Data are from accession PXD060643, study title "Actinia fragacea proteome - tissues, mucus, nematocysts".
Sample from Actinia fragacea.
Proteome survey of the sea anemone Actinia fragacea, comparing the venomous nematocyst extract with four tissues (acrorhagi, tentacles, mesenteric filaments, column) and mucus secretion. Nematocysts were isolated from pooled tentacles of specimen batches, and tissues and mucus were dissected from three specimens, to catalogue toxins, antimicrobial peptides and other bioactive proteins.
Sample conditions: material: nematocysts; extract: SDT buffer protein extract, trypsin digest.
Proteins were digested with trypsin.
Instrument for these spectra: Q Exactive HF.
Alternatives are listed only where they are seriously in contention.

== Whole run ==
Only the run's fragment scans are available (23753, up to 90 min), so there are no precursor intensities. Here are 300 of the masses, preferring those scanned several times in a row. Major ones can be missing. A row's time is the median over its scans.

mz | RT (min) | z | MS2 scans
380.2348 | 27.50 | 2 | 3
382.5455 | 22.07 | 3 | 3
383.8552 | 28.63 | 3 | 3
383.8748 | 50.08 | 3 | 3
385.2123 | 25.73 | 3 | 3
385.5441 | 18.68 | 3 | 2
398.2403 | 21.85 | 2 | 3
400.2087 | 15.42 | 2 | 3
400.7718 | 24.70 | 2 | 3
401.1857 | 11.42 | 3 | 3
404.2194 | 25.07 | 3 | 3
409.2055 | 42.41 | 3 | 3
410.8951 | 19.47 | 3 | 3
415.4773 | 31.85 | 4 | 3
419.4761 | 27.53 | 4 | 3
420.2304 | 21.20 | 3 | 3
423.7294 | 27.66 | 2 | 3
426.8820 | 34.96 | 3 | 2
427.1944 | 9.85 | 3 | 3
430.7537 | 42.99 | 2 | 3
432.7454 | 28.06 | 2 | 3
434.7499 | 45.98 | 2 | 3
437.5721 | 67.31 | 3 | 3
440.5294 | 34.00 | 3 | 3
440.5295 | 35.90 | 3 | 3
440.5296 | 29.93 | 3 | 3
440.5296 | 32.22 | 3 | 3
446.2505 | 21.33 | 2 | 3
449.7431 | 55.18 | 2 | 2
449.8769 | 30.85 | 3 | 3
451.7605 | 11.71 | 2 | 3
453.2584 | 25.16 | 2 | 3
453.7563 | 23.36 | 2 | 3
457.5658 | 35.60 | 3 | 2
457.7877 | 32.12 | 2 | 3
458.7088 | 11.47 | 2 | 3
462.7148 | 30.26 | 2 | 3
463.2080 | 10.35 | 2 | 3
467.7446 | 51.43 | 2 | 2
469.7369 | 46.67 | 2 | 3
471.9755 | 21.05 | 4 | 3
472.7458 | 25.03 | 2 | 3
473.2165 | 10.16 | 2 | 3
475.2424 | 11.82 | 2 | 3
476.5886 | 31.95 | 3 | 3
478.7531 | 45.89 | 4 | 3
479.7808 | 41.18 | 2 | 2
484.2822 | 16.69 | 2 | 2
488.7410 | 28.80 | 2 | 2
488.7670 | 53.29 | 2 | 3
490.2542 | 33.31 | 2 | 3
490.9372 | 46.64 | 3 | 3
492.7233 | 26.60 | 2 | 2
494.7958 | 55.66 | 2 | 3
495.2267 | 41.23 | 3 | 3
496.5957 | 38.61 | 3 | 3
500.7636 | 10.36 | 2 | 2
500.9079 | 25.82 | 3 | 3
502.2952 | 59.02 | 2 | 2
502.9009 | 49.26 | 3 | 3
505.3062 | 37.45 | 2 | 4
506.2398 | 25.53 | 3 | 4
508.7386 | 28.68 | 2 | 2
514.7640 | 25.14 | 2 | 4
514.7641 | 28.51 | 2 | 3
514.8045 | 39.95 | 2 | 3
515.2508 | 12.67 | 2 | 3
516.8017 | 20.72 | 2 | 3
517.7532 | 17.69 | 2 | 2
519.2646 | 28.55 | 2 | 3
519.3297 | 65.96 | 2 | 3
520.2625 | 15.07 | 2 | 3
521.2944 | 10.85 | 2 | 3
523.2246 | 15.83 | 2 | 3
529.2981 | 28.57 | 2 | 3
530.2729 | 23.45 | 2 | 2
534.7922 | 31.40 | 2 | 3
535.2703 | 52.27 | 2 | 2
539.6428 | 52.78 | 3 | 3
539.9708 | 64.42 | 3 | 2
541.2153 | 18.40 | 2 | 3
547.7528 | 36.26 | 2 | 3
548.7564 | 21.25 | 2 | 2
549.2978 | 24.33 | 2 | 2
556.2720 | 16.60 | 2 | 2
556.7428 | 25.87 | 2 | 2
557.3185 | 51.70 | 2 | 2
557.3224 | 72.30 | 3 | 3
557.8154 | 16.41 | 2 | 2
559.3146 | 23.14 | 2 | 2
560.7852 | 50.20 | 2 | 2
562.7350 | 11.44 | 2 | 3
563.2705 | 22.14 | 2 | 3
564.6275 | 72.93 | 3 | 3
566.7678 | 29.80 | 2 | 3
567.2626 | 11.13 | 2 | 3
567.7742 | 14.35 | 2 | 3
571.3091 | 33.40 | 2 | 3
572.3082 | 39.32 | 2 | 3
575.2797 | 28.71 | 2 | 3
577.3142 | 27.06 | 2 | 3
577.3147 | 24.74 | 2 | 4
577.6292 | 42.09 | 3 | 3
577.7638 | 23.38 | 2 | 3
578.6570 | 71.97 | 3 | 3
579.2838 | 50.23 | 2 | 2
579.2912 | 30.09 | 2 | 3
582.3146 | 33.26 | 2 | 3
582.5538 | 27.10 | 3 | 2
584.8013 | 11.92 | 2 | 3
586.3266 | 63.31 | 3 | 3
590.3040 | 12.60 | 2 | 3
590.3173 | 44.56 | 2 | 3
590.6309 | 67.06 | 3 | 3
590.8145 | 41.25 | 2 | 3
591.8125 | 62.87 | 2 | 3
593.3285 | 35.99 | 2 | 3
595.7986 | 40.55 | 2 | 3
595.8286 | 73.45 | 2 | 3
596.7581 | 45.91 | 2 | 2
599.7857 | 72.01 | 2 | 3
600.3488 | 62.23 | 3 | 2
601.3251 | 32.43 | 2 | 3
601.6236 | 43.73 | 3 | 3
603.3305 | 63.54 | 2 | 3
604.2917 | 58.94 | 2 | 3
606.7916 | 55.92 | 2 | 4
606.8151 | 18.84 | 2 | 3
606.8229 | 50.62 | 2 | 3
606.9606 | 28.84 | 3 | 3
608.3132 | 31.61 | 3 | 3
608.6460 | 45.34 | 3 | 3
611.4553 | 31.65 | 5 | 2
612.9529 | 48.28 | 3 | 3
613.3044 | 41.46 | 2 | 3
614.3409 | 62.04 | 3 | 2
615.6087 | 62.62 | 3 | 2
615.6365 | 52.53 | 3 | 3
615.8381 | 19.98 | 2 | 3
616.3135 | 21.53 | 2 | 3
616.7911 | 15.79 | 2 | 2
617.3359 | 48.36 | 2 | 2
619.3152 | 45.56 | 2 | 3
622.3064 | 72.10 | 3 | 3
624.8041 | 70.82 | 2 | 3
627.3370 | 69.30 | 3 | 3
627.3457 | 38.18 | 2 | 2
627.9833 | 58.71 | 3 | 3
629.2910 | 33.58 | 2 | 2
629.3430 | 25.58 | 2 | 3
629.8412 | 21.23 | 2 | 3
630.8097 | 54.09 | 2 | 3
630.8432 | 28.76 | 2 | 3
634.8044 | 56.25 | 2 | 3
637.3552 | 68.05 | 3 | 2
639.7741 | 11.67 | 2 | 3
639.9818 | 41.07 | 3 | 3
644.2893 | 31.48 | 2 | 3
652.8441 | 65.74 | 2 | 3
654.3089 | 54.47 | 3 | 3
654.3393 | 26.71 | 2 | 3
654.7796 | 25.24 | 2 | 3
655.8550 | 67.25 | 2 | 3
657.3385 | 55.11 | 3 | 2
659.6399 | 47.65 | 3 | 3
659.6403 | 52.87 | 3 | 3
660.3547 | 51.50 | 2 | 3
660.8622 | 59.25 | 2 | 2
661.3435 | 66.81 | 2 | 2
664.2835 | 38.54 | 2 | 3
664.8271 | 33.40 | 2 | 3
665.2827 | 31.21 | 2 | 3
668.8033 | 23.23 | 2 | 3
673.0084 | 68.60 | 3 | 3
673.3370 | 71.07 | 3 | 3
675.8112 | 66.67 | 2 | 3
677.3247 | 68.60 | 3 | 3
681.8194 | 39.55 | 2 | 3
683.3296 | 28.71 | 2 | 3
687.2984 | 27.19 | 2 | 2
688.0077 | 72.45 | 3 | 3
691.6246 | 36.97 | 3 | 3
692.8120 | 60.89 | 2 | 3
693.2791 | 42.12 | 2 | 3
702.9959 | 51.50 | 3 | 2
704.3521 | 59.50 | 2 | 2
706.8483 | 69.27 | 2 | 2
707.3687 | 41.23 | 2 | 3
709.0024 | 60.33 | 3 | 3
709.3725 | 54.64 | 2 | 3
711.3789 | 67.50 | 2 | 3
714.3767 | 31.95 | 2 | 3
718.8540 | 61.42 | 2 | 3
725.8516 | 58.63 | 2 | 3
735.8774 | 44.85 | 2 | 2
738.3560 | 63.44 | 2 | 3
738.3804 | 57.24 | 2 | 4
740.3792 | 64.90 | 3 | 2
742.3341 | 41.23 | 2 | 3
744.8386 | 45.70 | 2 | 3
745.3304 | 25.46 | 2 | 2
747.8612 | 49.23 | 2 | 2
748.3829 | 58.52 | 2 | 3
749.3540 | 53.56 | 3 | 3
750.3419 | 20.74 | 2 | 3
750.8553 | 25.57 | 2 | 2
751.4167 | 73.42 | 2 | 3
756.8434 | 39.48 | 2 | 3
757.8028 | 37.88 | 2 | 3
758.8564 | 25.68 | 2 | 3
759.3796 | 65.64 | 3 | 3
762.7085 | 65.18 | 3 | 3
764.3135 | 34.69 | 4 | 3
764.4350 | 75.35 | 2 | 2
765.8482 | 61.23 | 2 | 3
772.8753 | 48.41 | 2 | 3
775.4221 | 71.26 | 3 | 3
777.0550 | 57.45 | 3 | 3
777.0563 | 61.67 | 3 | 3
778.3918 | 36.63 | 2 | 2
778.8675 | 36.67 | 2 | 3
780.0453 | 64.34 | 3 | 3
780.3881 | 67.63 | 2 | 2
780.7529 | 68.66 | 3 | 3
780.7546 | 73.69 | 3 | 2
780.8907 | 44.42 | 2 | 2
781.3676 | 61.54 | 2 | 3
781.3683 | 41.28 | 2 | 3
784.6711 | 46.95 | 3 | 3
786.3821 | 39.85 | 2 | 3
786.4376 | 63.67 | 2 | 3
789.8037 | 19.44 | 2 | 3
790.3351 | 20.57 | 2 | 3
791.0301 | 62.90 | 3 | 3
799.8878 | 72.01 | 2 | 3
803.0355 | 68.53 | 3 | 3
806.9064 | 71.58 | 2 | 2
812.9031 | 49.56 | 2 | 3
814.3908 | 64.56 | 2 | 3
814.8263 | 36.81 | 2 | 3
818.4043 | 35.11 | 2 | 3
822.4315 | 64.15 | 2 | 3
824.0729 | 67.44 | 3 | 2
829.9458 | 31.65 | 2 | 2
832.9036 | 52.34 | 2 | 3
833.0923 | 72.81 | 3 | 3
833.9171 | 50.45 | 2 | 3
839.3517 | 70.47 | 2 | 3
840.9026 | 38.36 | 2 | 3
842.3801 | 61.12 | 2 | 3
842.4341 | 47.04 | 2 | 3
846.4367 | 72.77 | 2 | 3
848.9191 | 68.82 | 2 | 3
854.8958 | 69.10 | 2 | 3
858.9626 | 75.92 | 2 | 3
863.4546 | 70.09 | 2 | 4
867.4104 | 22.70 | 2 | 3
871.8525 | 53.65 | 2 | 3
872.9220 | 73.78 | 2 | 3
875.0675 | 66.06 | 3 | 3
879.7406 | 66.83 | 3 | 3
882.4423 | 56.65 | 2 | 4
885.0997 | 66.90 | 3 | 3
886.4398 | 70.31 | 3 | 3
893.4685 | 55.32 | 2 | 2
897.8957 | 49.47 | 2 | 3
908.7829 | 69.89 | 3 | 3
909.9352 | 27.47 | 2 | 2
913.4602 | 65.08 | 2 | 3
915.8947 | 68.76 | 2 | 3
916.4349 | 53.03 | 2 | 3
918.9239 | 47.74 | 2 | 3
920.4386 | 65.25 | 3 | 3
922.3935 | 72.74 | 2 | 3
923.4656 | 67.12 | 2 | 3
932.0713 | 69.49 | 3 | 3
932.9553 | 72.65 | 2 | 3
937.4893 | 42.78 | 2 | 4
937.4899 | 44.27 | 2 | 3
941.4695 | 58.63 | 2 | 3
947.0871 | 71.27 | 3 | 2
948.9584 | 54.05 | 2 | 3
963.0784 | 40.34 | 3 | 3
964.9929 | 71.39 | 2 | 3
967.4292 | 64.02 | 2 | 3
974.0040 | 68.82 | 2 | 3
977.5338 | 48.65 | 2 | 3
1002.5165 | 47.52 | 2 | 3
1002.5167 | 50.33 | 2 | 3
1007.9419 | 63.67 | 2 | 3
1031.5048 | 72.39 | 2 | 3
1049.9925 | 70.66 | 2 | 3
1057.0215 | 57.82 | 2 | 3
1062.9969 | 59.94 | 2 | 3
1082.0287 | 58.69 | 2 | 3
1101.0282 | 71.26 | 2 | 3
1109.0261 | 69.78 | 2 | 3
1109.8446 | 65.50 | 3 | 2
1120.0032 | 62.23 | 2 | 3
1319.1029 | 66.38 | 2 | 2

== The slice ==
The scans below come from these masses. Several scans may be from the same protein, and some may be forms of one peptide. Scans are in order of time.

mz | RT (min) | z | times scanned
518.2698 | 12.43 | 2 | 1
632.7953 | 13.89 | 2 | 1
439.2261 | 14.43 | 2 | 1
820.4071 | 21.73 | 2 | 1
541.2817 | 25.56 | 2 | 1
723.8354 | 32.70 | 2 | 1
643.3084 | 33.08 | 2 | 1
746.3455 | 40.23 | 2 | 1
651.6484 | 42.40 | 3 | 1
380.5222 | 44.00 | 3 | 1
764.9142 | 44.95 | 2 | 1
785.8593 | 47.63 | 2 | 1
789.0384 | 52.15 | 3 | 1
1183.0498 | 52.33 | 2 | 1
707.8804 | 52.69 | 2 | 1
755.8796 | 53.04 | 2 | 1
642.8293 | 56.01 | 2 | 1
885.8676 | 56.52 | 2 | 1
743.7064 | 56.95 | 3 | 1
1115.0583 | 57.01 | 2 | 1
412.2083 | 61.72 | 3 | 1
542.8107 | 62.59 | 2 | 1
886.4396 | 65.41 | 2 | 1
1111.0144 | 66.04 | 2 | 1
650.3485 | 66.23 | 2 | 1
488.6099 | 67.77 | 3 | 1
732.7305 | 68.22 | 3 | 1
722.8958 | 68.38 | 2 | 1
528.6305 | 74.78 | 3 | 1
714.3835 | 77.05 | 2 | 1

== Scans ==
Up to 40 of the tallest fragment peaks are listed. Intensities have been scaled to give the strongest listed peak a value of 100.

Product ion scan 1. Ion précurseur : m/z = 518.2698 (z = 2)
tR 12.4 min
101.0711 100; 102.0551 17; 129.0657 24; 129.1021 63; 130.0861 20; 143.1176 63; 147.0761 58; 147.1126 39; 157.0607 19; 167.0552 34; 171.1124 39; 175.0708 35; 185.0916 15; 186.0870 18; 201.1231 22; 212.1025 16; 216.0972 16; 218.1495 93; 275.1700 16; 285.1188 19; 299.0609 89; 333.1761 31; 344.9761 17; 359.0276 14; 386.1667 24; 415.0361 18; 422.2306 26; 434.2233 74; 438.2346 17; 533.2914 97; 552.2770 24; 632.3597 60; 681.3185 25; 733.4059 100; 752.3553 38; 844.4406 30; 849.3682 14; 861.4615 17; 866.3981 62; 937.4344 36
Fragment ions:
101.0711 imm. Q
129.1021 y1-H2O
130.0861 y1-NH3
147.0761 a2
147.1126 y1
157.0607 b2-H2O
175.0708 b2
201.1231 y2-NH3
216.0972 internal-SQ
218.1495 y2
285.1188 b3-H2O
333.1761 y3
386.1667 b4-H2O
422.2306 y8-H2O 2+
434.2233 y4
533.2914 y5
632.3597 y6
733.4059 y7
844.4406 y8-NH3
861.4615 y8
Leading candidate: SSQTVVTDAK 99%
Probably co-isolated: VANAENYGAK (2+, m/z 518.76): b2 171.1124, y3 275.1700, y4 438.2346, y5 552.2770, y6 681.3185, y7 752.3553, y8 866.3981, y9 937.4344

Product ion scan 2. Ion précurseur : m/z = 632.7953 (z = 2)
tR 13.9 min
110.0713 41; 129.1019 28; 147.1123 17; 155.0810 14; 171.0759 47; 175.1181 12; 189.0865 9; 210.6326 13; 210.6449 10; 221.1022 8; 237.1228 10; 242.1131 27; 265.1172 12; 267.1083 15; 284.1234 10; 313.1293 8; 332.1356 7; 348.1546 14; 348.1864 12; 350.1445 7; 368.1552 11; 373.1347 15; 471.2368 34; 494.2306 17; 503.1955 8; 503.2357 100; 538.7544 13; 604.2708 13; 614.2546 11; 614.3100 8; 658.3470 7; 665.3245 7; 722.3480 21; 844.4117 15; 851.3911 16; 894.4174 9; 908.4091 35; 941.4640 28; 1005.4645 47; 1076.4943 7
Fragment ions:
129.1019 y1-H2O
147.1123 y1
155.0810 internal-PG
171.0759 b2-H2O
189.0865 b2
242.1131 b3-H2O
284.1234 internal-PGE
348.1546 internal-IM[Oxidation]S
348.1864 y3
471.2368 y10-CH4SO 2+
494.2306 y10-H2O 2+
503.2357 y10 2+
538.7544 y11 2+
658.3470 y7-CH4SO
665.3245 y6
722.3480 y7
844.4117 y9-CH4SO
851.3911 y8
908.4091 y9
941.4640 y10-CH4SO
1005.4645 y10
1076.4943 y11
Leading candidate: STAPGEGGIM[Oxidation]SNK 99%

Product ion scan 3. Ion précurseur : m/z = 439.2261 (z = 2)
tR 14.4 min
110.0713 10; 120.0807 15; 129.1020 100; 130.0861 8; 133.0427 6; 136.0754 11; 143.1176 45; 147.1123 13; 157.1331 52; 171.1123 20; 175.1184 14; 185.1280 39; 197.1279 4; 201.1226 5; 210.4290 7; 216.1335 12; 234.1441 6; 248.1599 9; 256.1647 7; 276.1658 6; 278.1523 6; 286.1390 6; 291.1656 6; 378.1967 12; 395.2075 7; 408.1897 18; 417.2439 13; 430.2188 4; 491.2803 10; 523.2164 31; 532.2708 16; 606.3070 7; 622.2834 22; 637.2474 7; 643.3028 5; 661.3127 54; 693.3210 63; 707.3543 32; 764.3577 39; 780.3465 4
Fragment ions:
129.1020 y1-H2O
130.0861 y1-NH3
133.0427 imm. C(cam)
143.1176 internal-AV-CO
147.1123 y1
157.1331 a2
171.1123 internal-AV
185.1280 b2
248.1599 y2
256.1647 b3
286.1390 internal-AVD
408.1897 y3
430.2188 parent-H2O 2+
523.2164 y4
622.2834 y5
693.3210 y6
764.3577 y7
Leading candidate: LAAVDC[Carbamidomethyl]TK 99%

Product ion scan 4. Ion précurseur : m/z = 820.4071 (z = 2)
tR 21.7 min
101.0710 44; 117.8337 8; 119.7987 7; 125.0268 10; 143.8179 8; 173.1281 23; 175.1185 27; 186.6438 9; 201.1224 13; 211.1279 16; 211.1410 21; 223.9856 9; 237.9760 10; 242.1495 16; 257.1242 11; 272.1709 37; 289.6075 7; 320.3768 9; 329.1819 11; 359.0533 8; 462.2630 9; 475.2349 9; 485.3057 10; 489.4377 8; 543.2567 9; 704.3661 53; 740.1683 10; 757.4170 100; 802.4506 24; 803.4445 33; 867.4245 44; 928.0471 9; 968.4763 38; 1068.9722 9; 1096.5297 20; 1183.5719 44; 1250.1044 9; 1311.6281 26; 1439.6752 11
Fragment ions:
101.0710 imm. Q
173.1281 a2
175.1185 y1
201.1224 b2
242.1495 internal-LQ
257.1242 internal-QQ
329.1819 b3
462.2630 y4
704.3661 y7
867.4245 y8
968.4763 y9
1096.5297 y10
1183.5719 y11
1311.6281 y12
1439.6752 y13
Leading candidate: SLQQSQTYGGQSTVR 99%

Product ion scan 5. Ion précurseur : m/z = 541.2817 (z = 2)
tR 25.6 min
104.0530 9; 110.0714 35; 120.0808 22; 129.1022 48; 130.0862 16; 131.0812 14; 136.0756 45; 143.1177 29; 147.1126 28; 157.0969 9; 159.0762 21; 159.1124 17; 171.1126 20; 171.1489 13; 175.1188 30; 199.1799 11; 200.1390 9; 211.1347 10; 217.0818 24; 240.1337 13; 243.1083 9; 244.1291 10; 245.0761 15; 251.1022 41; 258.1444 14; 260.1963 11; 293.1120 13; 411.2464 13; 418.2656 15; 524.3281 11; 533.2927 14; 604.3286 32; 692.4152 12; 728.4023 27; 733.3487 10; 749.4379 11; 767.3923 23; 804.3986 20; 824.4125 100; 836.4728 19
Fragment ions:
129.1022 y1-H2O
130.0862 y1-NH3
131.0812 a2
136.0756 imm. Y
147.1126 y1
157.0969 internal-VG
159.0762 b2
240.1337 b3-H2O
244.1291 internal-SVG
258.1444 b3
260.1963 y2
418.2656 y4
533.2927 y5
604.3286 y6
767.3923 y7
824.4125 y8
Leading candidate: ASVGYADGTIK 99%

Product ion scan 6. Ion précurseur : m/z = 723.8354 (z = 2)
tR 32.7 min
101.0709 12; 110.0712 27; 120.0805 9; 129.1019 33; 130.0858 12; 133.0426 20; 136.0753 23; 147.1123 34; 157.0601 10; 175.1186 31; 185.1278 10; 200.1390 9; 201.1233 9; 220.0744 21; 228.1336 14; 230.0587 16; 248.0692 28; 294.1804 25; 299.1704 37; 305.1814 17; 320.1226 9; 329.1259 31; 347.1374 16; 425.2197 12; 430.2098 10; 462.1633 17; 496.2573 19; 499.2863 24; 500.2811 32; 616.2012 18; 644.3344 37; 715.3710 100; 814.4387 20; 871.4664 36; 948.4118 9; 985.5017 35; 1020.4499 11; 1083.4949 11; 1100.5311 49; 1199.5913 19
Fragment ions:
133.0426 a1
175.1186 y1
220.0744 a2
228.1336 internal-GVA
230.0587 b2-H2O
248.0692 b2
329.1259 b3-H2O
347.1374 b3
462.1633 b4
500.2811 y4
616.2012 b6-NH3
644.3344 y6
715.3710 y7
814.4387 y8
871.4664 y9
985.5017 y10
1083.4949 y11-NH3
1100.5311 y11
1199.5913 y12
Leading candidate: C[Carbamidomethyl]SVDNGVAGSPLDR 99%

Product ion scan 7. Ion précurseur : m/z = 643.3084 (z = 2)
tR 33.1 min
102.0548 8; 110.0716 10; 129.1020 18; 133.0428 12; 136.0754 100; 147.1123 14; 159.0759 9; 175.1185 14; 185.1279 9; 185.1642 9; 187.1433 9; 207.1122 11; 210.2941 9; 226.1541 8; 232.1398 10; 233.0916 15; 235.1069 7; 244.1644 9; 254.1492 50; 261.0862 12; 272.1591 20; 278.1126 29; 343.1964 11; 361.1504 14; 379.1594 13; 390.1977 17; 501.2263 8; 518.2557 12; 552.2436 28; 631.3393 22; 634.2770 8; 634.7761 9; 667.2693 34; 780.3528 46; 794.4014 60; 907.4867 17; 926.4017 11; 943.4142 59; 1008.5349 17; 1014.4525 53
Fragment ions:
129.1020 y1-H2O
133.0428 imm. C(cam)
136.0754 imm. Y
147.1123 y1
159.0759 b2
185.1279 internal-IA
207.1122 internal-AY-CO
235.1069 internal-AY
244.1644 a3
254.1492 b3-H2O
272.1591 b3
343.1964 b4
552.2436 y5
667.2693 y6
780.3528 y7
943.4142 y8
1014.4525 y9
Leading candidate: GTIAYIDC[Carbamidomethyl]GTSK 99%
Probably co-isolated: YNTIYLQNEK (2+, m/z 643.32): b2 278.1126, b3 379.1594, y3 390.1977, y4 518.2557, y5 631.3393, y6 794.4014, y7 907.4867, y8 1008.5349

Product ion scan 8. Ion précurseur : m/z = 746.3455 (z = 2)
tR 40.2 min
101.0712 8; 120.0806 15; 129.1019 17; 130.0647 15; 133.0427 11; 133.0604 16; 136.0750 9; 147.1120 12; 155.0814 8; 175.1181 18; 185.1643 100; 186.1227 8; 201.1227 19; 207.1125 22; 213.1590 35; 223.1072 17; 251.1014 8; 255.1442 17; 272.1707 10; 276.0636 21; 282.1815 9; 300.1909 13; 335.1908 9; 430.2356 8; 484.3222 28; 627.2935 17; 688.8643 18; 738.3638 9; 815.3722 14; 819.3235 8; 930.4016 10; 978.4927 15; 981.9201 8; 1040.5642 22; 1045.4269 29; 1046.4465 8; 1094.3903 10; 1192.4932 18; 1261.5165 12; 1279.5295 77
Fragment ions:
120.0806 imm. F
129.1019 y1-H2O
136.0750 imm. Y
147.1120 y1
185.1643 a2
213.1590 b2
282.1815 b3-H2O
300.1909 b3
335.1908 y3
627.2935 y5
815.3722 y7
930.4016 y8
1045.4269 y9
1192.4932 y10
1261.5165 y11-H2O
1279.5295 y11
Leading candidate: IVSFDDSTYETSK 99%

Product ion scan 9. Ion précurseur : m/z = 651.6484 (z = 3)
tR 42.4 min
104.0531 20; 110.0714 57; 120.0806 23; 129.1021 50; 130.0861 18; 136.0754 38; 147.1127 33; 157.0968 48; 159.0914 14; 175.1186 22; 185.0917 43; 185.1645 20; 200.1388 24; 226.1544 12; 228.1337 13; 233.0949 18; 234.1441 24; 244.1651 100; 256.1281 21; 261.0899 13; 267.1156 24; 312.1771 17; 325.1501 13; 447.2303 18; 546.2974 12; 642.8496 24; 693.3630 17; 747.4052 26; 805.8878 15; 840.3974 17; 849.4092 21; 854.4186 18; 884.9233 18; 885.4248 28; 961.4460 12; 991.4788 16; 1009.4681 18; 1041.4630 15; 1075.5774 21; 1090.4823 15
Fragment ions:
110.0714 imm. H
120.0806 imm. F
129.1021 y1-H2O
130.0861 y1-NH3
136.0754 imm. Y
147.1127 y1
157.0968 a2
185.0917 b2
228.1337 a3
234.1441 y2
256.1281 b3
325.1501 b4-H2O
805.8878 y14 2+
840.3974 y15-H2O 2+
849.4092 y15 2+
854.4186 y7
884.9233 y16 2+
885.4248 y16 2+ isotope
991.4788 y8
Leading candidate: SPASSTNFGLHTDQYLSK 90%

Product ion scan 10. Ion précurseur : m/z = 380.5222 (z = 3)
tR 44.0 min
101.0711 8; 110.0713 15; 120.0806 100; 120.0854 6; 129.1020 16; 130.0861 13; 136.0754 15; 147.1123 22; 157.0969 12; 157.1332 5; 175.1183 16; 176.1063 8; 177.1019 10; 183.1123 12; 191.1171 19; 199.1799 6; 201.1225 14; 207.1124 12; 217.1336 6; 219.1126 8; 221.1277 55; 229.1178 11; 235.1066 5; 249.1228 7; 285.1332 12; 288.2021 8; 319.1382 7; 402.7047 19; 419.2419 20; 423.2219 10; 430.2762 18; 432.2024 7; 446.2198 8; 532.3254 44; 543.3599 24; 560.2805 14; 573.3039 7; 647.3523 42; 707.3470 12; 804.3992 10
Fragment ions:
110.0713 imm. H
120.0806 imm. F
129.1020 y1-H2O
130.0861 y1-NH3
147.1123 y1
207.1124 internal-FS-CO
221.1277 a2
235.1066 internal-FS
249.1228 b2
285.1332 internal-FH
402.7047 y6 2+
423.2219 y3
432.2024 internal-FHF
446.2198 y7 2+
560.2805 y4
707.3470 y5
804.3992 y6
Leading candidate: TFSPFHFEK 99%

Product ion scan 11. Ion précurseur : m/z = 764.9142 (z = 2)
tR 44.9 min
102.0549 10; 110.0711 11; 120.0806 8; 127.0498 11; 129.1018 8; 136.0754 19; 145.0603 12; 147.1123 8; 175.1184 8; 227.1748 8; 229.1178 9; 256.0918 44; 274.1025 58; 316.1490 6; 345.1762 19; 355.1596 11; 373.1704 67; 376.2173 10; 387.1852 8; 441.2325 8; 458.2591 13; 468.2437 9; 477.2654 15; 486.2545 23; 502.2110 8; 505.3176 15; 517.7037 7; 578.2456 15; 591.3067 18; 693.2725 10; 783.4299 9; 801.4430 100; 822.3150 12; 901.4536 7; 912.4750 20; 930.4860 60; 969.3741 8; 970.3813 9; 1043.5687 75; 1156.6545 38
Fragment ions:
102.0549 imm. E
127.0498 b2-H2O
129.1018 y1-H2O
145.0603 b2
147.1123 y1
227.1748 internal-II
229.1178 internal-EV
256.0918 b3-H2O
274.1025 b3
316.1490 internal-SEV
345.1762 a4
355.1596 b4-H2O
373.1704 b4
376.2173 y4
458.2591 a5
468.2437 b5-H2O
477.2654 y5
486.2545 b5
591.3067 y6
783.4299 y8-H2O
801.4430 y8
912.4750 y9-H2O
930.4860 y9
1043.5687 y10
1156.6545 y11
Leading candidate: GSEVIIEPINTGTAK 99%

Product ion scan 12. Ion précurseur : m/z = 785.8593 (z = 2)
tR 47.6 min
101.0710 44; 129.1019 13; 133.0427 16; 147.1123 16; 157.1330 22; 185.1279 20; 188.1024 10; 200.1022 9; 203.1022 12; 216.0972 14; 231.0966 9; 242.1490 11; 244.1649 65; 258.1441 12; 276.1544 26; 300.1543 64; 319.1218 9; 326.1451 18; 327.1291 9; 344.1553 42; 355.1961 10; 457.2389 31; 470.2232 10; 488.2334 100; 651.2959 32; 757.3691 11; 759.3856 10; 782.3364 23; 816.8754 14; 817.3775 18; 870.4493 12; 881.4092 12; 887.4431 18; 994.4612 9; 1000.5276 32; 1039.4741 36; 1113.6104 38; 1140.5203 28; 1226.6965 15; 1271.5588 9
Fragment ions:
129.1019 y1-H2O
147.1123 y1
157.1330 a2
185.1279 b2
258.1441 y2-H2O
276.1544 y2
300.1543 b3
470.2232 y4-H2O
488.2334 y4
651.2959 y5
782.3364 y6
881.4092 y7
1039.4741 y9
1140.5203 y10
1271.5588 y11
Leading candidate: LADMTGTVMYPDEK 99%
Probably co-isolated: NTQIILQEESGIPK (2+, m/z 785.43): b2 216.0972, y2 244.1649, b3 344.1553, b4 457.2389, y7 759.3856, y8 887.4431, y9 1000.5276, y10 1113.6104, y11 1226.6965

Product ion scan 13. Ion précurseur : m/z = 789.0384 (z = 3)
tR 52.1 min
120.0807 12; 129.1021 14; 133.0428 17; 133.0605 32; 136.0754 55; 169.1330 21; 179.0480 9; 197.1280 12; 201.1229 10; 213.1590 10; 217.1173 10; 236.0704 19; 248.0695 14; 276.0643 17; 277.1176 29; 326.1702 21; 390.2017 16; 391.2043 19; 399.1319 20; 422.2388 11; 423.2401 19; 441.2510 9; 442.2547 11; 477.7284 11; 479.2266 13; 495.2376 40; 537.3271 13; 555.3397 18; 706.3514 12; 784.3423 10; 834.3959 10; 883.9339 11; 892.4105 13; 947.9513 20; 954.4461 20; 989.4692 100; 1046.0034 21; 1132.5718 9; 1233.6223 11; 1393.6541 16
Fragment ions:
129.1021 y1-H2O
136.0754 imm. Y
479.2266 y4
495.2376 y10 2+
706.3514 y7
784.3423 b8
892.4105 y9
954.4461 b10
989.4692 y10
Leading candidate: ASEDGPVQVAYSTAPGEGGIMSNK 90%

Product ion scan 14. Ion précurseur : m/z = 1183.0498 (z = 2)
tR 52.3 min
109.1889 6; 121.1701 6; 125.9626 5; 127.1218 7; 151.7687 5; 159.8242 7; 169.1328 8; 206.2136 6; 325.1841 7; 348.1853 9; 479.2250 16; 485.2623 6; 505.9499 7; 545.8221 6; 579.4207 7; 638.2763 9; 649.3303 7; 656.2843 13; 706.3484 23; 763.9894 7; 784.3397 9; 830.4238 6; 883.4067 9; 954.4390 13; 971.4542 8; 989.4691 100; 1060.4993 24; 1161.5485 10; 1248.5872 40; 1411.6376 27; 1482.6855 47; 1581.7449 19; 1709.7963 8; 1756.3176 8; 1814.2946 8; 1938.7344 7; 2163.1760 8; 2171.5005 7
The same neutral mass as scan 13, at another charge and at about the same time. Shared peaks include scan 13's b8, b10, y4, y7 and y10.
Fragment ions:
325.1841 internal-PVQ
348.1853 y3
479.2250 y4
638.2763 b7-H2O
649.3303 y6
656.2843 b7
706.3484 y7
784.3397 b8
883.4067 b9
954.4390 b10
971.4542 y10-H2O
989.4691 y10
1060.4993 y11
1161.5485 y12
1248.5872 y13
1411.6376 y14
1482.6855 y15
1581.7449 y16
1709.7963 y17
Leading candidate: ASEDGPVQVAYSTAPGEGGIMSNK 99%

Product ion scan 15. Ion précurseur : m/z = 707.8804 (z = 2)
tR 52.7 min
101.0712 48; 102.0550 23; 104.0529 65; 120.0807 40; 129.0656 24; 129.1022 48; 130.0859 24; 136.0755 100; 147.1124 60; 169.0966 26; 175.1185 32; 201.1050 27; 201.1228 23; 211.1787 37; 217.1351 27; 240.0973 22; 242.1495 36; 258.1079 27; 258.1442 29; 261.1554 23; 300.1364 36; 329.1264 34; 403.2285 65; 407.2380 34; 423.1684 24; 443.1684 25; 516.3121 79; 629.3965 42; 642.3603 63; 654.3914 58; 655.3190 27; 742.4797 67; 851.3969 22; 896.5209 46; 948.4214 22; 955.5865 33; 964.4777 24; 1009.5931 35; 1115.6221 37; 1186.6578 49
Fragment ions:
101.0712 imm. Q
104.0529 imm. M
129.0656 internal-GA
129.1022 y1-H2O
130.0859 y1-NH3
147.1124 y1
169.0966 internal-PA
201.1050 a2
242.1495 internal-LGA
258.1442 y2-NH3
300.1364 b3
329.1264 internal-PAC[Carbamidomethyl]
403.2285 y4
443.1684 internal-PAC[Carbamidomethyl]N
516.3121 y5
629.3965 y6
642.3603 y12 2+
655.3190 internal-PAC[Carbamidomethyl]NVL
742.4797 y7
955.5865 y9
1115.6221 y10
1186.6578 y11
Leading candidate: MPAC[Carbamidomethyl]NVLILGAQK 99%

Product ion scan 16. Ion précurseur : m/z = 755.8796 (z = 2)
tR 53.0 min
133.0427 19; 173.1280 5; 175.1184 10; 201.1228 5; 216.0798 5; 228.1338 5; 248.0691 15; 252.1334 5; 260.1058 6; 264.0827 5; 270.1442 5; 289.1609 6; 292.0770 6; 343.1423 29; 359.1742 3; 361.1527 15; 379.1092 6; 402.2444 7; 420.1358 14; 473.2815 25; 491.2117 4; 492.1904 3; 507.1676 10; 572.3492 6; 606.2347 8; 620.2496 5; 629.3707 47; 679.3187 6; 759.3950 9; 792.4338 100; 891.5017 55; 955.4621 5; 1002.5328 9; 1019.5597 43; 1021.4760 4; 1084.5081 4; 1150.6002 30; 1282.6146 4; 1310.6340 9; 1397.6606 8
Fragment ions:
133.0427 imm. C(cam)
175.1184 y1
228.1338 b2
679.3187 y6
955.4621 y8
1084.5081 y9
1282.6146 y11
Leading candidate: LNPTEYLTATAC[Carbamidomethyl]R with an M+1 precursor 60%

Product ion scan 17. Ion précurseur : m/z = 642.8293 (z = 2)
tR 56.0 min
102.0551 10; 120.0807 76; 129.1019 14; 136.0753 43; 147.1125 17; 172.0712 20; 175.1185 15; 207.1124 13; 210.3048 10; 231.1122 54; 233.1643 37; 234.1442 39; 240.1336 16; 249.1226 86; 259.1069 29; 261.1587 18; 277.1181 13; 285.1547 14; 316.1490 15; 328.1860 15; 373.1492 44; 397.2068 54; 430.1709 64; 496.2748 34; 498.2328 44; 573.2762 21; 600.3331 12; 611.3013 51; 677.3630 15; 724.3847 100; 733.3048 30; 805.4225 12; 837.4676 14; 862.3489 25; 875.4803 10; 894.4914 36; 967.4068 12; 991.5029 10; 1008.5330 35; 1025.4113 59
Fragment ions:
102.0551 a1
120.0807 imm. F
129.1019 y1-H2O
136.0753 imm. Y
147.1125 y1
172.0712 internal-NG
234.1442 y2
249.1226 a2
259.1069 b2-H2O
277.1181 b2
285.1547 internal-NGI
328.1860 internal-IDV
373.1492 b3-H2O
397.2068 y3
430.1709 b4-H2O
496.2748 y4
611.3013 y5
724.3847 y6
837.4676 y7
894.4914 y8
991.5029 y9-NH3
1008.5330 y9
Leading candidate: EFNGIIDVYSK 99%

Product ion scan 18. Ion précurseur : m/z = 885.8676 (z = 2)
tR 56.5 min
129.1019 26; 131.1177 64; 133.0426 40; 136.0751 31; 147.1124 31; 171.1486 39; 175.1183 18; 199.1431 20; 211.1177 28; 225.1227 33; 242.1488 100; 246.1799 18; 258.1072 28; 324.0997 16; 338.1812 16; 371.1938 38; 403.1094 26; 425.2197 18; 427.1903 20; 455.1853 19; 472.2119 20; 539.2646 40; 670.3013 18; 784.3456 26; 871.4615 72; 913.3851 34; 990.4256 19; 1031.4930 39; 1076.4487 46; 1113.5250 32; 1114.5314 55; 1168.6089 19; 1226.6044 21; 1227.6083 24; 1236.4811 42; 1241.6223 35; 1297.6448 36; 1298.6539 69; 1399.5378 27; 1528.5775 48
Fragment ions:
129.1019 y1-H2O
133.0426 imm. C(cam)
136.0751 imm. Y
147.1124 y1
225.1227 b2-NH3
242.1488 b2
371.1938 b3
425.2197 y3
539.2646 y4
670.3013 y5
784.3456 y6
913.3851 y7
1076.4487 y8
1236.4811 y9
1399.5378 y10
1528.5775 y11
Leading candidate: IQEYC[Carbamidomethyl]YENMNFMK with an M+1 precursor 99%

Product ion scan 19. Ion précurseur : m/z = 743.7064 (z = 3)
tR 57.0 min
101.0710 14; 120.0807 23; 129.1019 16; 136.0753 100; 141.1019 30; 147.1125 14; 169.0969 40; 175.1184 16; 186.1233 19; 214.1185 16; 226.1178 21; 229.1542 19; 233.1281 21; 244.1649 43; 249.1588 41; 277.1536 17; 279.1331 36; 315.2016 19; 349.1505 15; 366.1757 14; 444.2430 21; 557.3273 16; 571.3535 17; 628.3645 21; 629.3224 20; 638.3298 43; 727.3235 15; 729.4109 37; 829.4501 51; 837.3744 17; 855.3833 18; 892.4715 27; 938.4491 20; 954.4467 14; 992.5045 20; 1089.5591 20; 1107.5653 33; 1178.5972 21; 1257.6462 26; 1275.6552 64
Fragment ions:
101.0710 imm. Q
129.1019 y1-H2O
136.0753 imm. Y
141.1019 internal-PA-CO
147.1125 y1
169.0969 internal-PA
226.1178 internal-PAG
244.1649 y2
249.1588 a2
277.1536 b2
315.2016 y3
349.1505 internal-GYQ
444.2430 y4
557.3273 y5
628.3645 y6
629.3224 y13-H2O 2+
638.3298 y13 2+
727.3235 b6
729.4109 y7
837.3744 b7-H2O
855.3833 b7
892.4715 y8
954.4467 b8
1089.5591 y11-H2O
1107.5653 y11
1178.5972 y12
1257.6462 y13-H2O
1275.6552 y13
Leading candidate: LYTEGYQVPAGGTYTAIEAPK 99%

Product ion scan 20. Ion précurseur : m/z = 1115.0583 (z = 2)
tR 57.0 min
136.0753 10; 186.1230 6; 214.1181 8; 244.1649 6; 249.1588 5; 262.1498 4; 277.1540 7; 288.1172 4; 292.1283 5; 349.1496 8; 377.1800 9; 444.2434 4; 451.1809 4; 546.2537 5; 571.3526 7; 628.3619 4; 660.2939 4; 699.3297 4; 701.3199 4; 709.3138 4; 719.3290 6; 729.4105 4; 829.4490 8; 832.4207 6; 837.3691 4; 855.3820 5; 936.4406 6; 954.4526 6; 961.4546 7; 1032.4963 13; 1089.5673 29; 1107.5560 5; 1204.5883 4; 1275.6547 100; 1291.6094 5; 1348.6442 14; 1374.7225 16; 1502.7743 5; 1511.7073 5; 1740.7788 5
Same neutral mass as scan 19, in a different charge state and at about the same time. The peaks in common include scan 19's b7, b8, y2, y4, y6, y7, y11 and y13.
Fragment ions:
136.0753 imm. Y
244.1649 y2
249.1588 a2
277.1540 b2
288.1172 internal-TEG
292.1283 internal-YQ
349.1496 internal-GYQ
444.2434 y4
451.1809 internal-YTEG
546.2537 b5-H2O
628.3619 y6
709.3138 b6-H2O
729.4105 y7
837.3691 b7-H2O
855.3820 b7
936.4406 b8-H2O
954.4526 b8
1107.5560 y11
1275.6547 y13
1374.7225 y14
1502.7743 y15
Leading candidate: LYTEGYQVPAGGTYTAIEAPK 90%

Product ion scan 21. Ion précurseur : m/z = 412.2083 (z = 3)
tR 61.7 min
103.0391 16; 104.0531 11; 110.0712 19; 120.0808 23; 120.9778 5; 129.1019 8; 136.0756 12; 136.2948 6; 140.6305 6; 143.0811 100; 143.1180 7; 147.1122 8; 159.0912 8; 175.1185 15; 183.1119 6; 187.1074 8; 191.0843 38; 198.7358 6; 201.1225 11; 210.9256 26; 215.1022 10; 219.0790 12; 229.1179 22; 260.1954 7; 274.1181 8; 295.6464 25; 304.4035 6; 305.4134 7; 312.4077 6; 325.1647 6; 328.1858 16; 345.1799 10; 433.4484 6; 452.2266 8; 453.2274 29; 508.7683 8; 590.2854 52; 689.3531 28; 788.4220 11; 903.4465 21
Fragment ions:
104.0531 imm. M
110.0712 imm. H
120.0808 imm. F
175.1185 y1
187.1074 internal-DV-CO
191.0843 a2
201.1225 internal-LD-CO
215.1022 internal-DV
219.0790 b2
229.1179 internal-LD
295.6464 y4 2+
328.1858 internal-LDV
345.1799 y5 2+
452.2266 y7 2+
453.2274 y3
508.7683 y8 2+
590.2854 y4
689.3531 y5
788.4220 y6
903.4465 y7
Leading candidate: SMLDVVHFMR 99%

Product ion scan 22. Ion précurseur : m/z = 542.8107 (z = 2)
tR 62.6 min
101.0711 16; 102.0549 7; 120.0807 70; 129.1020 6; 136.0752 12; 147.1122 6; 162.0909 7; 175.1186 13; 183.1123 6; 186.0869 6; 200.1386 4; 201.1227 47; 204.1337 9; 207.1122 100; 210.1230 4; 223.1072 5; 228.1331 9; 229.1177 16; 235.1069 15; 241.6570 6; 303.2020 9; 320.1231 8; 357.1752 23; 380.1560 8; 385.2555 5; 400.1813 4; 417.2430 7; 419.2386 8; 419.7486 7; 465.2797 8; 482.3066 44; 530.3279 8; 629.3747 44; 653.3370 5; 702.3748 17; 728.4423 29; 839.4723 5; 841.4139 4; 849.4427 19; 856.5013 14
Fragment ions:
101.0711 imm. Q
120.0807 imm. F
175.1186 y1
200.1386 internal-QV-CO
201.1227 a2
228.1331 internal-QV
229.1177 b2
241.6570 y4 2+
357.1752 b3
385.2555 y3
465.2797 y4-NH3
482.3066 y4
629.3747 y5
728.4423 y6
839.4723 y7-NH3
856.5013 y7
Leading candidate: DIQVFPPLR 99%

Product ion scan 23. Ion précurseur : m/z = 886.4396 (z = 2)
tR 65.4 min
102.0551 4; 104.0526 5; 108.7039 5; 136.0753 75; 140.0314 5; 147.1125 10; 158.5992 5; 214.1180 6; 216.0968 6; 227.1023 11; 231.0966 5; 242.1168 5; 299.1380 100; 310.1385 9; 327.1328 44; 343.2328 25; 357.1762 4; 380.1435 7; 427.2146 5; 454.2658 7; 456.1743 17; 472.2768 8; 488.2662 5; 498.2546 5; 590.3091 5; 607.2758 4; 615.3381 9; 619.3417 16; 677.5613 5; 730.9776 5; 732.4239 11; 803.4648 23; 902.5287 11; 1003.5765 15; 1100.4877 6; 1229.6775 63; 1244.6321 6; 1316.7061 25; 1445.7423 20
Fragment ions:
102.0551 imm. E
136.0753 imm. Y
147.1125 y1
227.1023 internal-PE
231.0966 internal-ET
299.1380 a2
327.1328 b2
343.2328 y3
380.1435 internal-YES
427.2146 internal-PETV
454.2658 y4-H2O
456.1743 b3
472.2768 y4
498.2546 internal-PETVA
615.3381 y11 2+
619.3417 y5
732.4239 y6
803.4648 y7
902.5287 y8
1003.5765 y9
1229.6775 y11
1316.7061 y12
1445.7423 y13
Leading candidate: YYESPETVALFEPVK 99%

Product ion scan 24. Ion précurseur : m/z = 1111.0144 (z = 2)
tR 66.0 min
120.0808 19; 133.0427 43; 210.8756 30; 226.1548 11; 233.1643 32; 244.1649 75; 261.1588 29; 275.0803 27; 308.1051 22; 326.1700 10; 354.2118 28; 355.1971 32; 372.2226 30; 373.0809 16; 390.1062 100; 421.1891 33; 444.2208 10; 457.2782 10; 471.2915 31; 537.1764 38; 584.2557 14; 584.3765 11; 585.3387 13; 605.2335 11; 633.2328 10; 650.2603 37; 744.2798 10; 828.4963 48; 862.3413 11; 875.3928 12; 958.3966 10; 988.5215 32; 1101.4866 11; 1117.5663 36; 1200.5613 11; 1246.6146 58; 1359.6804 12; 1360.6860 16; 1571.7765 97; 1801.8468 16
Fragment ions:
120.0808 imm. F
133.0427 imm. C(cam)
226.1548 y2-H2O
233.1643 a2
244.1649 y2
261.1588 b2
275.0803 internal-C[Carbamidomethyl]N
308.1051 internal-FC[Carbamidomethyl]
326.1700 internal-PDI
354.2118 y3-H2O
355.1971 y3-NH3
372.2226 y3
390.1062 internal-C[Carbamidomethyl]ND
421.1891 b3
457.2782 internal-PFIV
471.2915 y4
537.1764 internal-FC[Carbamidomethyl]ND
584.2557 internal-PDIEE
584.3765 y5
585.3387 internal-PFIVQ
633.2328 b5-NH3
650.2603 b5
744.2798 internal-PDIEEC[Carbamidomethyl]
828.4963 y7
862.3413 b7
958.3966 b8-NH3
988.5215 y8
1117.5663 y9
1246.6146 y10
1359.6804 y11
1360.6860 y11 isotope
1571.7765 y13
Leading candidate: IFC[Carbamidomethyl]NDPDIEEC[Carbamidomethyl]PFIVQPK 99%

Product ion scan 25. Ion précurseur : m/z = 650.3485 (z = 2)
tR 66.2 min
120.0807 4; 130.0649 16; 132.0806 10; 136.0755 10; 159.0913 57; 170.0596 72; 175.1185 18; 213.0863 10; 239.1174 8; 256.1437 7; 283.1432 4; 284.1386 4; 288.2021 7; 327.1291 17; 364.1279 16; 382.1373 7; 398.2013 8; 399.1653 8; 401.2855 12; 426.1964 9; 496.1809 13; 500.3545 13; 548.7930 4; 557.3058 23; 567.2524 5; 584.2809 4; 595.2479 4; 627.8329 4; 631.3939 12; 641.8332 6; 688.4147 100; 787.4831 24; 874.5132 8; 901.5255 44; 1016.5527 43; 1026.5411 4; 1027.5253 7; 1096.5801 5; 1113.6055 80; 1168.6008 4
Fragment ions:
159.0913 imm. W
175.1185 y1
213.0863 internal-PD
256.1437 a2
284.1386 b2
288.2021 y2
327.1291 internal-PDN
399.1653 b3
401.2855 y3
426.1964 internal-PDNV
496.1809 b4-NH3
500.3545 y4
548.7930 y10-NH3 2+
557.3058 y10 2+
595.2479 b5-NH3
631.3939 y5
641.8332 parent-NH3 2+
688.4147 y6
787.4831 y7
901.5255 y8
1016.5527 y9
1096.5801 y10-NH3
1113.6055 y10
Leading candidate: WPDNVGMVIIR 99%

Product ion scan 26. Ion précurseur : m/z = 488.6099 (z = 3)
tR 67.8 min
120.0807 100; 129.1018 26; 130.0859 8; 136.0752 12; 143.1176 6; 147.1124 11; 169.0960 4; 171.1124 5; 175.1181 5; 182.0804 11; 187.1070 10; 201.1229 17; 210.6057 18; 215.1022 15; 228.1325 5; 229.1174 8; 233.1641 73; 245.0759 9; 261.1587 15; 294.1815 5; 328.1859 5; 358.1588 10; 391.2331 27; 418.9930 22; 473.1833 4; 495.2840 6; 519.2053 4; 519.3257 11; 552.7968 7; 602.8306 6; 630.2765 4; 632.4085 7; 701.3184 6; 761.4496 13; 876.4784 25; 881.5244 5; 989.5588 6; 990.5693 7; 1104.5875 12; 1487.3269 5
Fragment ions:
120.0807 imm. F
129.1018 y1-H2O
130.0859 y1-NH3
147.1124 y1
187.1070 internal-VD-CO
201.1229 internal-DI-CO
215.1022 internal-VD
229.1174 internal-DI
233.1641 a2
245.0759 internal-ED
261.1587 b2
294.1815 y2
328.1859 internal-IVD
358.1588 internal-DIE
391.2331 y3
473.1833 internal-DIED
495.2840 y8 2+
519.3257 y4
552.7968 y9 2+
632.4085 y5
876.4784 y7
989.5588 y8
990.5693 y8 isotope
1104.5875 y9
Leading candidate: FIVDIEDIKPFK 98%

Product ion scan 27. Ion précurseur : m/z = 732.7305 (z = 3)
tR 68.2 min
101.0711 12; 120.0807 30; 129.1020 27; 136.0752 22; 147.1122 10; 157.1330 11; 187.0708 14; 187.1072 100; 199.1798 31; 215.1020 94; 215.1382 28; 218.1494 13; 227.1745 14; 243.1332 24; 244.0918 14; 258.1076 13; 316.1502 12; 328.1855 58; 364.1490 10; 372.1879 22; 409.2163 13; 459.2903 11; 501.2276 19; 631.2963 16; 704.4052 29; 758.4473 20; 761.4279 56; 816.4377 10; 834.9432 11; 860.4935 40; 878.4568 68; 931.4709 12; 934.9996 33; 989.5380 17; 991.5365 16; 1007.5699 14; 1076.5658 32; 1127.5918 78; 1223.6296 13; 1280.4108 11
Fragment ions:
101.0711 imm. Q
129.1020 y1-H2O
147.1122 y1
187.1072 a2
199.1798 internal-II-CO
215.1020 b2
215.1382 internal-LE-CO
218.1494 y2
227.1745 internal-II
243.1332 internal-LE
244.0918 internal-NE
258.1076 internal-EQ
328.1855 b3
372.1879 internal-NEK
459.2903 y4
816.4377 y7
834.9432 y15 2+
878.4568 y16 2+
931.4709 y8
934.9996 y17 2+
991.5365 y18 2+
1127.5918 y10
Leading candidate: DVIISGLNEKPVDDLEQIAK 99%

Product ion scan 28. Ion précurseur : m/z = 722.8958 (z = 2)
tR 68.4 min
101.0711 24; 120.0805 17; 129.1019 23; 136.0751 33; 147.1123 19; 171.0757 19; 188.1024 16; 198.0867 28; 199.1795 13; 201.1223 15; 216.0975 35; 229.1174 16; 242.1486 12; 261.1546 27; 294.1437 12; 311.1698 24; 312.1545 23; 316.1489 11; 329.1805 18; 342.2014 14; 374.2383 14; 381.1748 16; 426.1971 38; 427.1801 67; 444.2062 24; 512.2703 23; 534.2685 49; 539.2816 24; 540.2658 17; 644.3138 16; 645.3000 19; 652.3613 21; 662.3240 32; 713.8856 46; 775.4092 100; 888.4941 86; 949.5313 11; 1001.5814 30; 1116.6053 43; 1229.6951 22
Fragment ions:
101.0711 a1
129.1019 y1-H2O
147.1123 y1
188.1024 a2
198.0867 b2-H2O
201.1223 internal-SL
216.0975 b2
229.1174 internal-LD
242.1486 internal-LQ
261.1546 y2
311.1698 b3-H2O
312.1545 b3-NH3
316.1489 internal-SLD
329.1805 b3
342.2014 internal-LDI
374.2383 y3
426.1971 b4-H2O
427.1801 b4-NH3
444.2062 b4
534.2685 y4
539.2816 b5-H2O
540.2658 b5-NH3
645.3000 y5-NH3
652.3613 b6-H2O
662.3240 y5
713.8856 parent-H2O 2+
775.4092 y6
888.4941 y7
1001.5814 y8
1116.6053 y9
1229.6951 y10
Leading candidate: QSLDIILQC[Carbamidomethyl]LNK 99%

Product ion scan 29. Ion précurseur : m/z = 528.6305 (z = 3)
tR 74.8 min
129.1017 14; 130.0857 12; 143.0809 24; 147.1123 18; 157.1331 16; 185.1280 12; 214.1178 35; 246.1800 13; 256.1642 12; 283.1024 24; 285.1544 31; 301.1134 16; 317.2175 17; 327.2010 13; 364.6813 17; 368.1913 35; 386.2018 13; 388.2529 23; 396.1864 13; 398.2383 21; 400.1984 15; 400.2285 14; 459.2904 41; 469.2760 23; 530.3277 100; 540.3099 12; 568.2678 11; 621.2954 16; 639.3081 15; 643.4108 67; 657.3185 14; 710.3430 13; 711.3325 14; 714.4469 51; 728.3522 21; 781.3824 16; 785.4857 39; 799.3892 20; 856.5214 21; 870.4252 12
Fragment ions:
129.1017 y1-H2O
130.0857 y1-NH3
143.0809 internal-AA
147.1123 y1
157.1331 internal-IA-CO
185.1280 internal-IA
214.1178 internal-AAA
246.1800 y2
256.1642 internal-AAL
283.1024 b3-H2O
285.1544 internal-GNI
301.1134 b3
317.2175 y3
327.2010 internal-AAAL
388.2529 y4
396.1864 b4-H2O
459.2904 y5
530.3277 y6
568.2678 b6-H2O
639.3081 b7-H2O
643.4108 y7
657.3185 b7
710.3430 b8-H2O
711.3325 b8-NH3
714.4469 y8
728.3522 b8
781.3824 b9-H2O
785.4857 y9
799.3892 b9
856.5214 y10
870.4252 b10
Leading candidate: EGNIATAAAAALAAAAVK 99%

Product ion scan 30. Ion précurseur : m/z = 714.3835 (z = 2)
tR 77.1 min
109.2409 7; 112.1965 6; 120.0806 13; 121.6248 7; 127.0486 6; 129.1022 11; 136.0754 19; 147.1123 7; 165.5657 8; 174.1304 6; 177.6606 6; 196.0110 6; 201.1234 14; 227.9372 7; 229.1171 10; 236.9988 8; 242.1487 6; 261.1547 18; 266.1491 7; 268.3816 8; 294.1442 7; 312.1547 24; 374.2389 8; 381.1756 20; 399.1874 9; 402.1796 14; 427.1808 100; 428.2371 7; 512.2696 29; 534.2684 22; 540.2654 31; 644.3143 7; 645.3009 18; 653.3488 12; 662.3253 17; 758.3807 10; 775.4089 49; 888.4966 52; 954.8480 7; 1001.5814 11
Against scan 28, the neutral mass is about 17.02 Da lighter. The peaks in common include that scan's y1, y2, y3, y4, y5, y6, y7 and y8. Shifted by that mass: that scan's b3 to 312.1547, b4 to 427.1808.
Fragment ions:
129.1022 y1-H2O
147.1123 y1
201.1234 internal-SL
229.1171 internal-LD
242.1487 internal-LQ
261.1547 y2
294.1442 b3-H2O
312.1547 b3
374.2389 y3
399.1874 a4
402.1796 internal-LQC[Carbamidomethyl]
427.1808 b4
512.2696 a5
534.2684 y4
540.2654 b5
645.3009 y5-NH3
653.3488 b6
662.3253 y5
758.3807 y6-NH3
775.4089 y6
888.4966 y7
1001.5814 y8
Leading candidate: [Gln->pyro-Glu]-QSLDIILQC[Carbamidomethyl]LNK 99%

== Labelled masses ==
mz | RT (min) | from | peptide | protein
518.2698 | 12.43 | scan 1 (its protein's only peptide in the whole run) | SSQTVVTDAK | Uncharacterized protein LOC116304407 isoform X1 (A0A6P8IS51) (rests on one peptide)
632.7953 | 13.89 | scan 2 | STAPGEGGIM[Oxidation]SNK | Translocon-associated protein subunit beta (A0A6P8IZF9)
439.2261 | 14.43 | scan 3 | LAAVDC[Carbamidomethyl]TK | Probable protein disulfide-isomerase A4 isoform X1 (A0A6P8IXX3)
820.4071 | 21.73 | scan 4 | SLQQSQTYGGQSTVR | U4/U6 small nuclear ribonucleoprotein Prp31 (A0A6P8H6R8)
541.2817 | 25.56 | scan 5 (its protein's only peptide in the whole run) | ASVGYADGTIK | Angio-associated migratory cell protein (A0A6P8HMT9) (rests on one peptide)
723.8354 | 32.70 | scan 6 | C[Carbamidomethyl]SVDNGVAGSPLDR | a variant or close relative of Hemicentin-1-like (A0A6P8J4T8)
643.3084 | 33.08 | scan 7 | GTIAYIDC[Carbamidomethyl]GTSK | Probable protein disulfide-isomerase A4 isoform X1 (A0A6P8IXX3)
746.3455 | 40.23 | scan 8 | IVSFDDSTYETSK | Nuclear pore membrane glycoprotein 210-like (A0A6P8HDP3)
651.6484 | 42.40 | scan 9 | SPASSTNFGLHTDQYLSK | SWI/SNF complex subunit SMARCC2-like (A0A6P8H2M2)
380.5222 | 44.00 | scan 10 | TFSPFHFEK | a variant or close relative of Ectonucleoside triphosphate diphosphohydrolase 1-like (A0A6P8IZV8)
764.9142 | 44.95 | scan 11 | GSEVIIEPINTGTAK | Nuclear pore membrane glycoprotein 210-like (A0A6P8HDP3)
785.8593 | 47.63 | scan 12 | LADMTGTVMYPDEK | Complex I-49kD (A0A6P8IPW9)
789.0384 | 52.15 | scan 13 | ASEDGPVQVAYSTAPGEGGIMSNK | Translocon-associated protein subunit beta (A0A6P8IZF9)
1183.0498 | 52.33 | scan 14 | ASEDGPVQVAYSTAPGEGGIMSNK | Translocon-associated protein subunit beta (A0A6P8IZF9)
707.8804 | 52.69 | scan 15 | MPAC[Carbamidomethyl]NVLILGAQK | U4/U6 small nuclear ribonucleoprotein Prp31 (A0A6P8H6R8)
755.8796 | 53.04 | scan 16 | LNPTEYLTATAC[Carbamidomethyl]R with an M+1 precursor (uncertain) | SWI/SNF complex subunit SMARCC2-like (A0A6P8H2M2), if the peptide is right
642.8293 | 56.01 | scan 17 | EFNGIIDVYSK | ADP/ATP translocase (A0A6P8I8U9)
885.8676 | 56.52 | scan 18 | IQEYC[Carbamidomethyl]YENMNFMK with an M+1 precursor | Basic leucine zipper and W2 domain-containing protein 1-like (A0A6P8IBI0)
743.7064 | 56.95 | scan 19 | LYTEGYQVPAGGTYTAIEAPK | Complex I-49kD (A0A6P8IPW9)
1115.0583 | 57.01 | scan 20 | LYTEGYQVPAGGTYTAIEAPK | Complex I-49kD (A0A6P8IPW9)
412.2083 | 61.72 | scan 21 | SMLDVVHFMR | Probable protein disulfide-isomerase A4 isoform X1 (A0A6P8IXX3)
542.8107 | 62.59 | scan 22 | DIQVFPPLR | Nuclear pore membrane glycoprotein 210-like (A0A6P8HDP3)
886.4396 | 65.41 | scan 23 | YYESPETVALFEPVK | SWI/SNF complex subunit SMARCC2-like (A0A6P8H2M2)
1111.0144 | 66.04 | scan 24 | IFC[Carbamidomethyl]NDPDIEEC[Carbamidomethyl]PFIVQPK | Ectonucleoside triphosphate diphosphohydrolase 1-like (A0A6P8IZV8)
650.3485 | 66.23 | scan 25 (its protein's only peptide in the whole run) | WPDNVGMVIIR | Uncharacterized protein LOC116290647 (A0A6P8HD56) (rests on one peptide)
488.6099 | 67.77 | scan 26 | FIVDIEDIKPFK | Probable protein disulfide-isomerase A4 isoform X1 (A0A6P8IXX3)
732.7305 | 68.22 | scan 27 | DVIISGLNEKPVDDLEQIAK | Basic leucine zipper and W2 domain-containing protein 1-like (A0A6P8IBI0)
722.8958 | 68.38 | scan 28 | QSLDIILQC[Carbamidomethyl]LNK | Complex I-49kD (A0A6P8IPW9)
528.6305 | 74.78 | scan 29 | EGNIATAAAAALAAAAVK | SWI/SNF complex subunit SMARCC2-like (A0A6P8H2M2)
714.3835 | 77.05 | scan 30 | [Gln->pyro-Glu]-QSLDIILQC[Carbamidomethyl]LNK | Complex I-49kD (A0A6P8IPW9)

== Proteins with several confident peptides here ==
- Scans 2, 13 and 14: 2 peptides of Translocon-associated protein subunit beta (LOC116306644, A0A6P8IZF9, Actinia tenebrosa). These scans cover residues 117-140 of its 186 residues.
- Scans 3, 7, 21 and 26: 4 peptides of Probable protein disulfide-isomerase A4 isoform X1 (LOC116305047, A0A6P8IXX3, Actinia tenebrosa). These scans cover residues 32-43, 81-92, 573-580 and 868-877 of its 1111 residues.
- Scans 4 and 15: 2 peptides of U4/U6 small nuclear ribonucleoprotein Prp31 (LOC116288402, A0A6P8H6R8, Actinia tenebrosa). These scans cover residues 239-251 and 423-437 of its 490 residues.
- Scans 8, 11 and 22: 3 peptides of Nuclear pore membrane glycoprotein 210-like (LOC116290837, A0A6P8HDP3, Actinia tenebrosa). These scans cover residues 190-202, 214-228 and 1105-1113 of its 1996 residues.
- Scans 9, 23 and 29: 3 peptides of SWI/SNF complex subunit SMARCC2-like (LOC116287162, A0A6P8H2M2, Actinia tenebrosa). These scans cover residues 14-28, 594-611 and 816-833 of its 1140 residues. Scan 16 may belong here too.
- Scans 10 and 24: 2 peptides of Ectonucleoside triphosphate diphosphohydrolase 1-like (LOC116307079, A0A6P8IZV8, Actinia tenebrosa) or of its close relatives.
- Scans 12, 19, 20, 28 and 30: 3 peptides of Complex I-49kD (LOC116303509, A0A6P8IPW9, Actinia tenebrosa). These scans cover residues 54-67, 344-355 and 389-409 of its 468 residues.
- Scans 18 and 27: 2 peptides of Basic leucine zipper and W2 domain-containing protein 1-like (LOC116300037, A0A6P8IBI0, Actinia tenebrosa). These scans cover residues 33-52 and 349-361 of its 424 residues.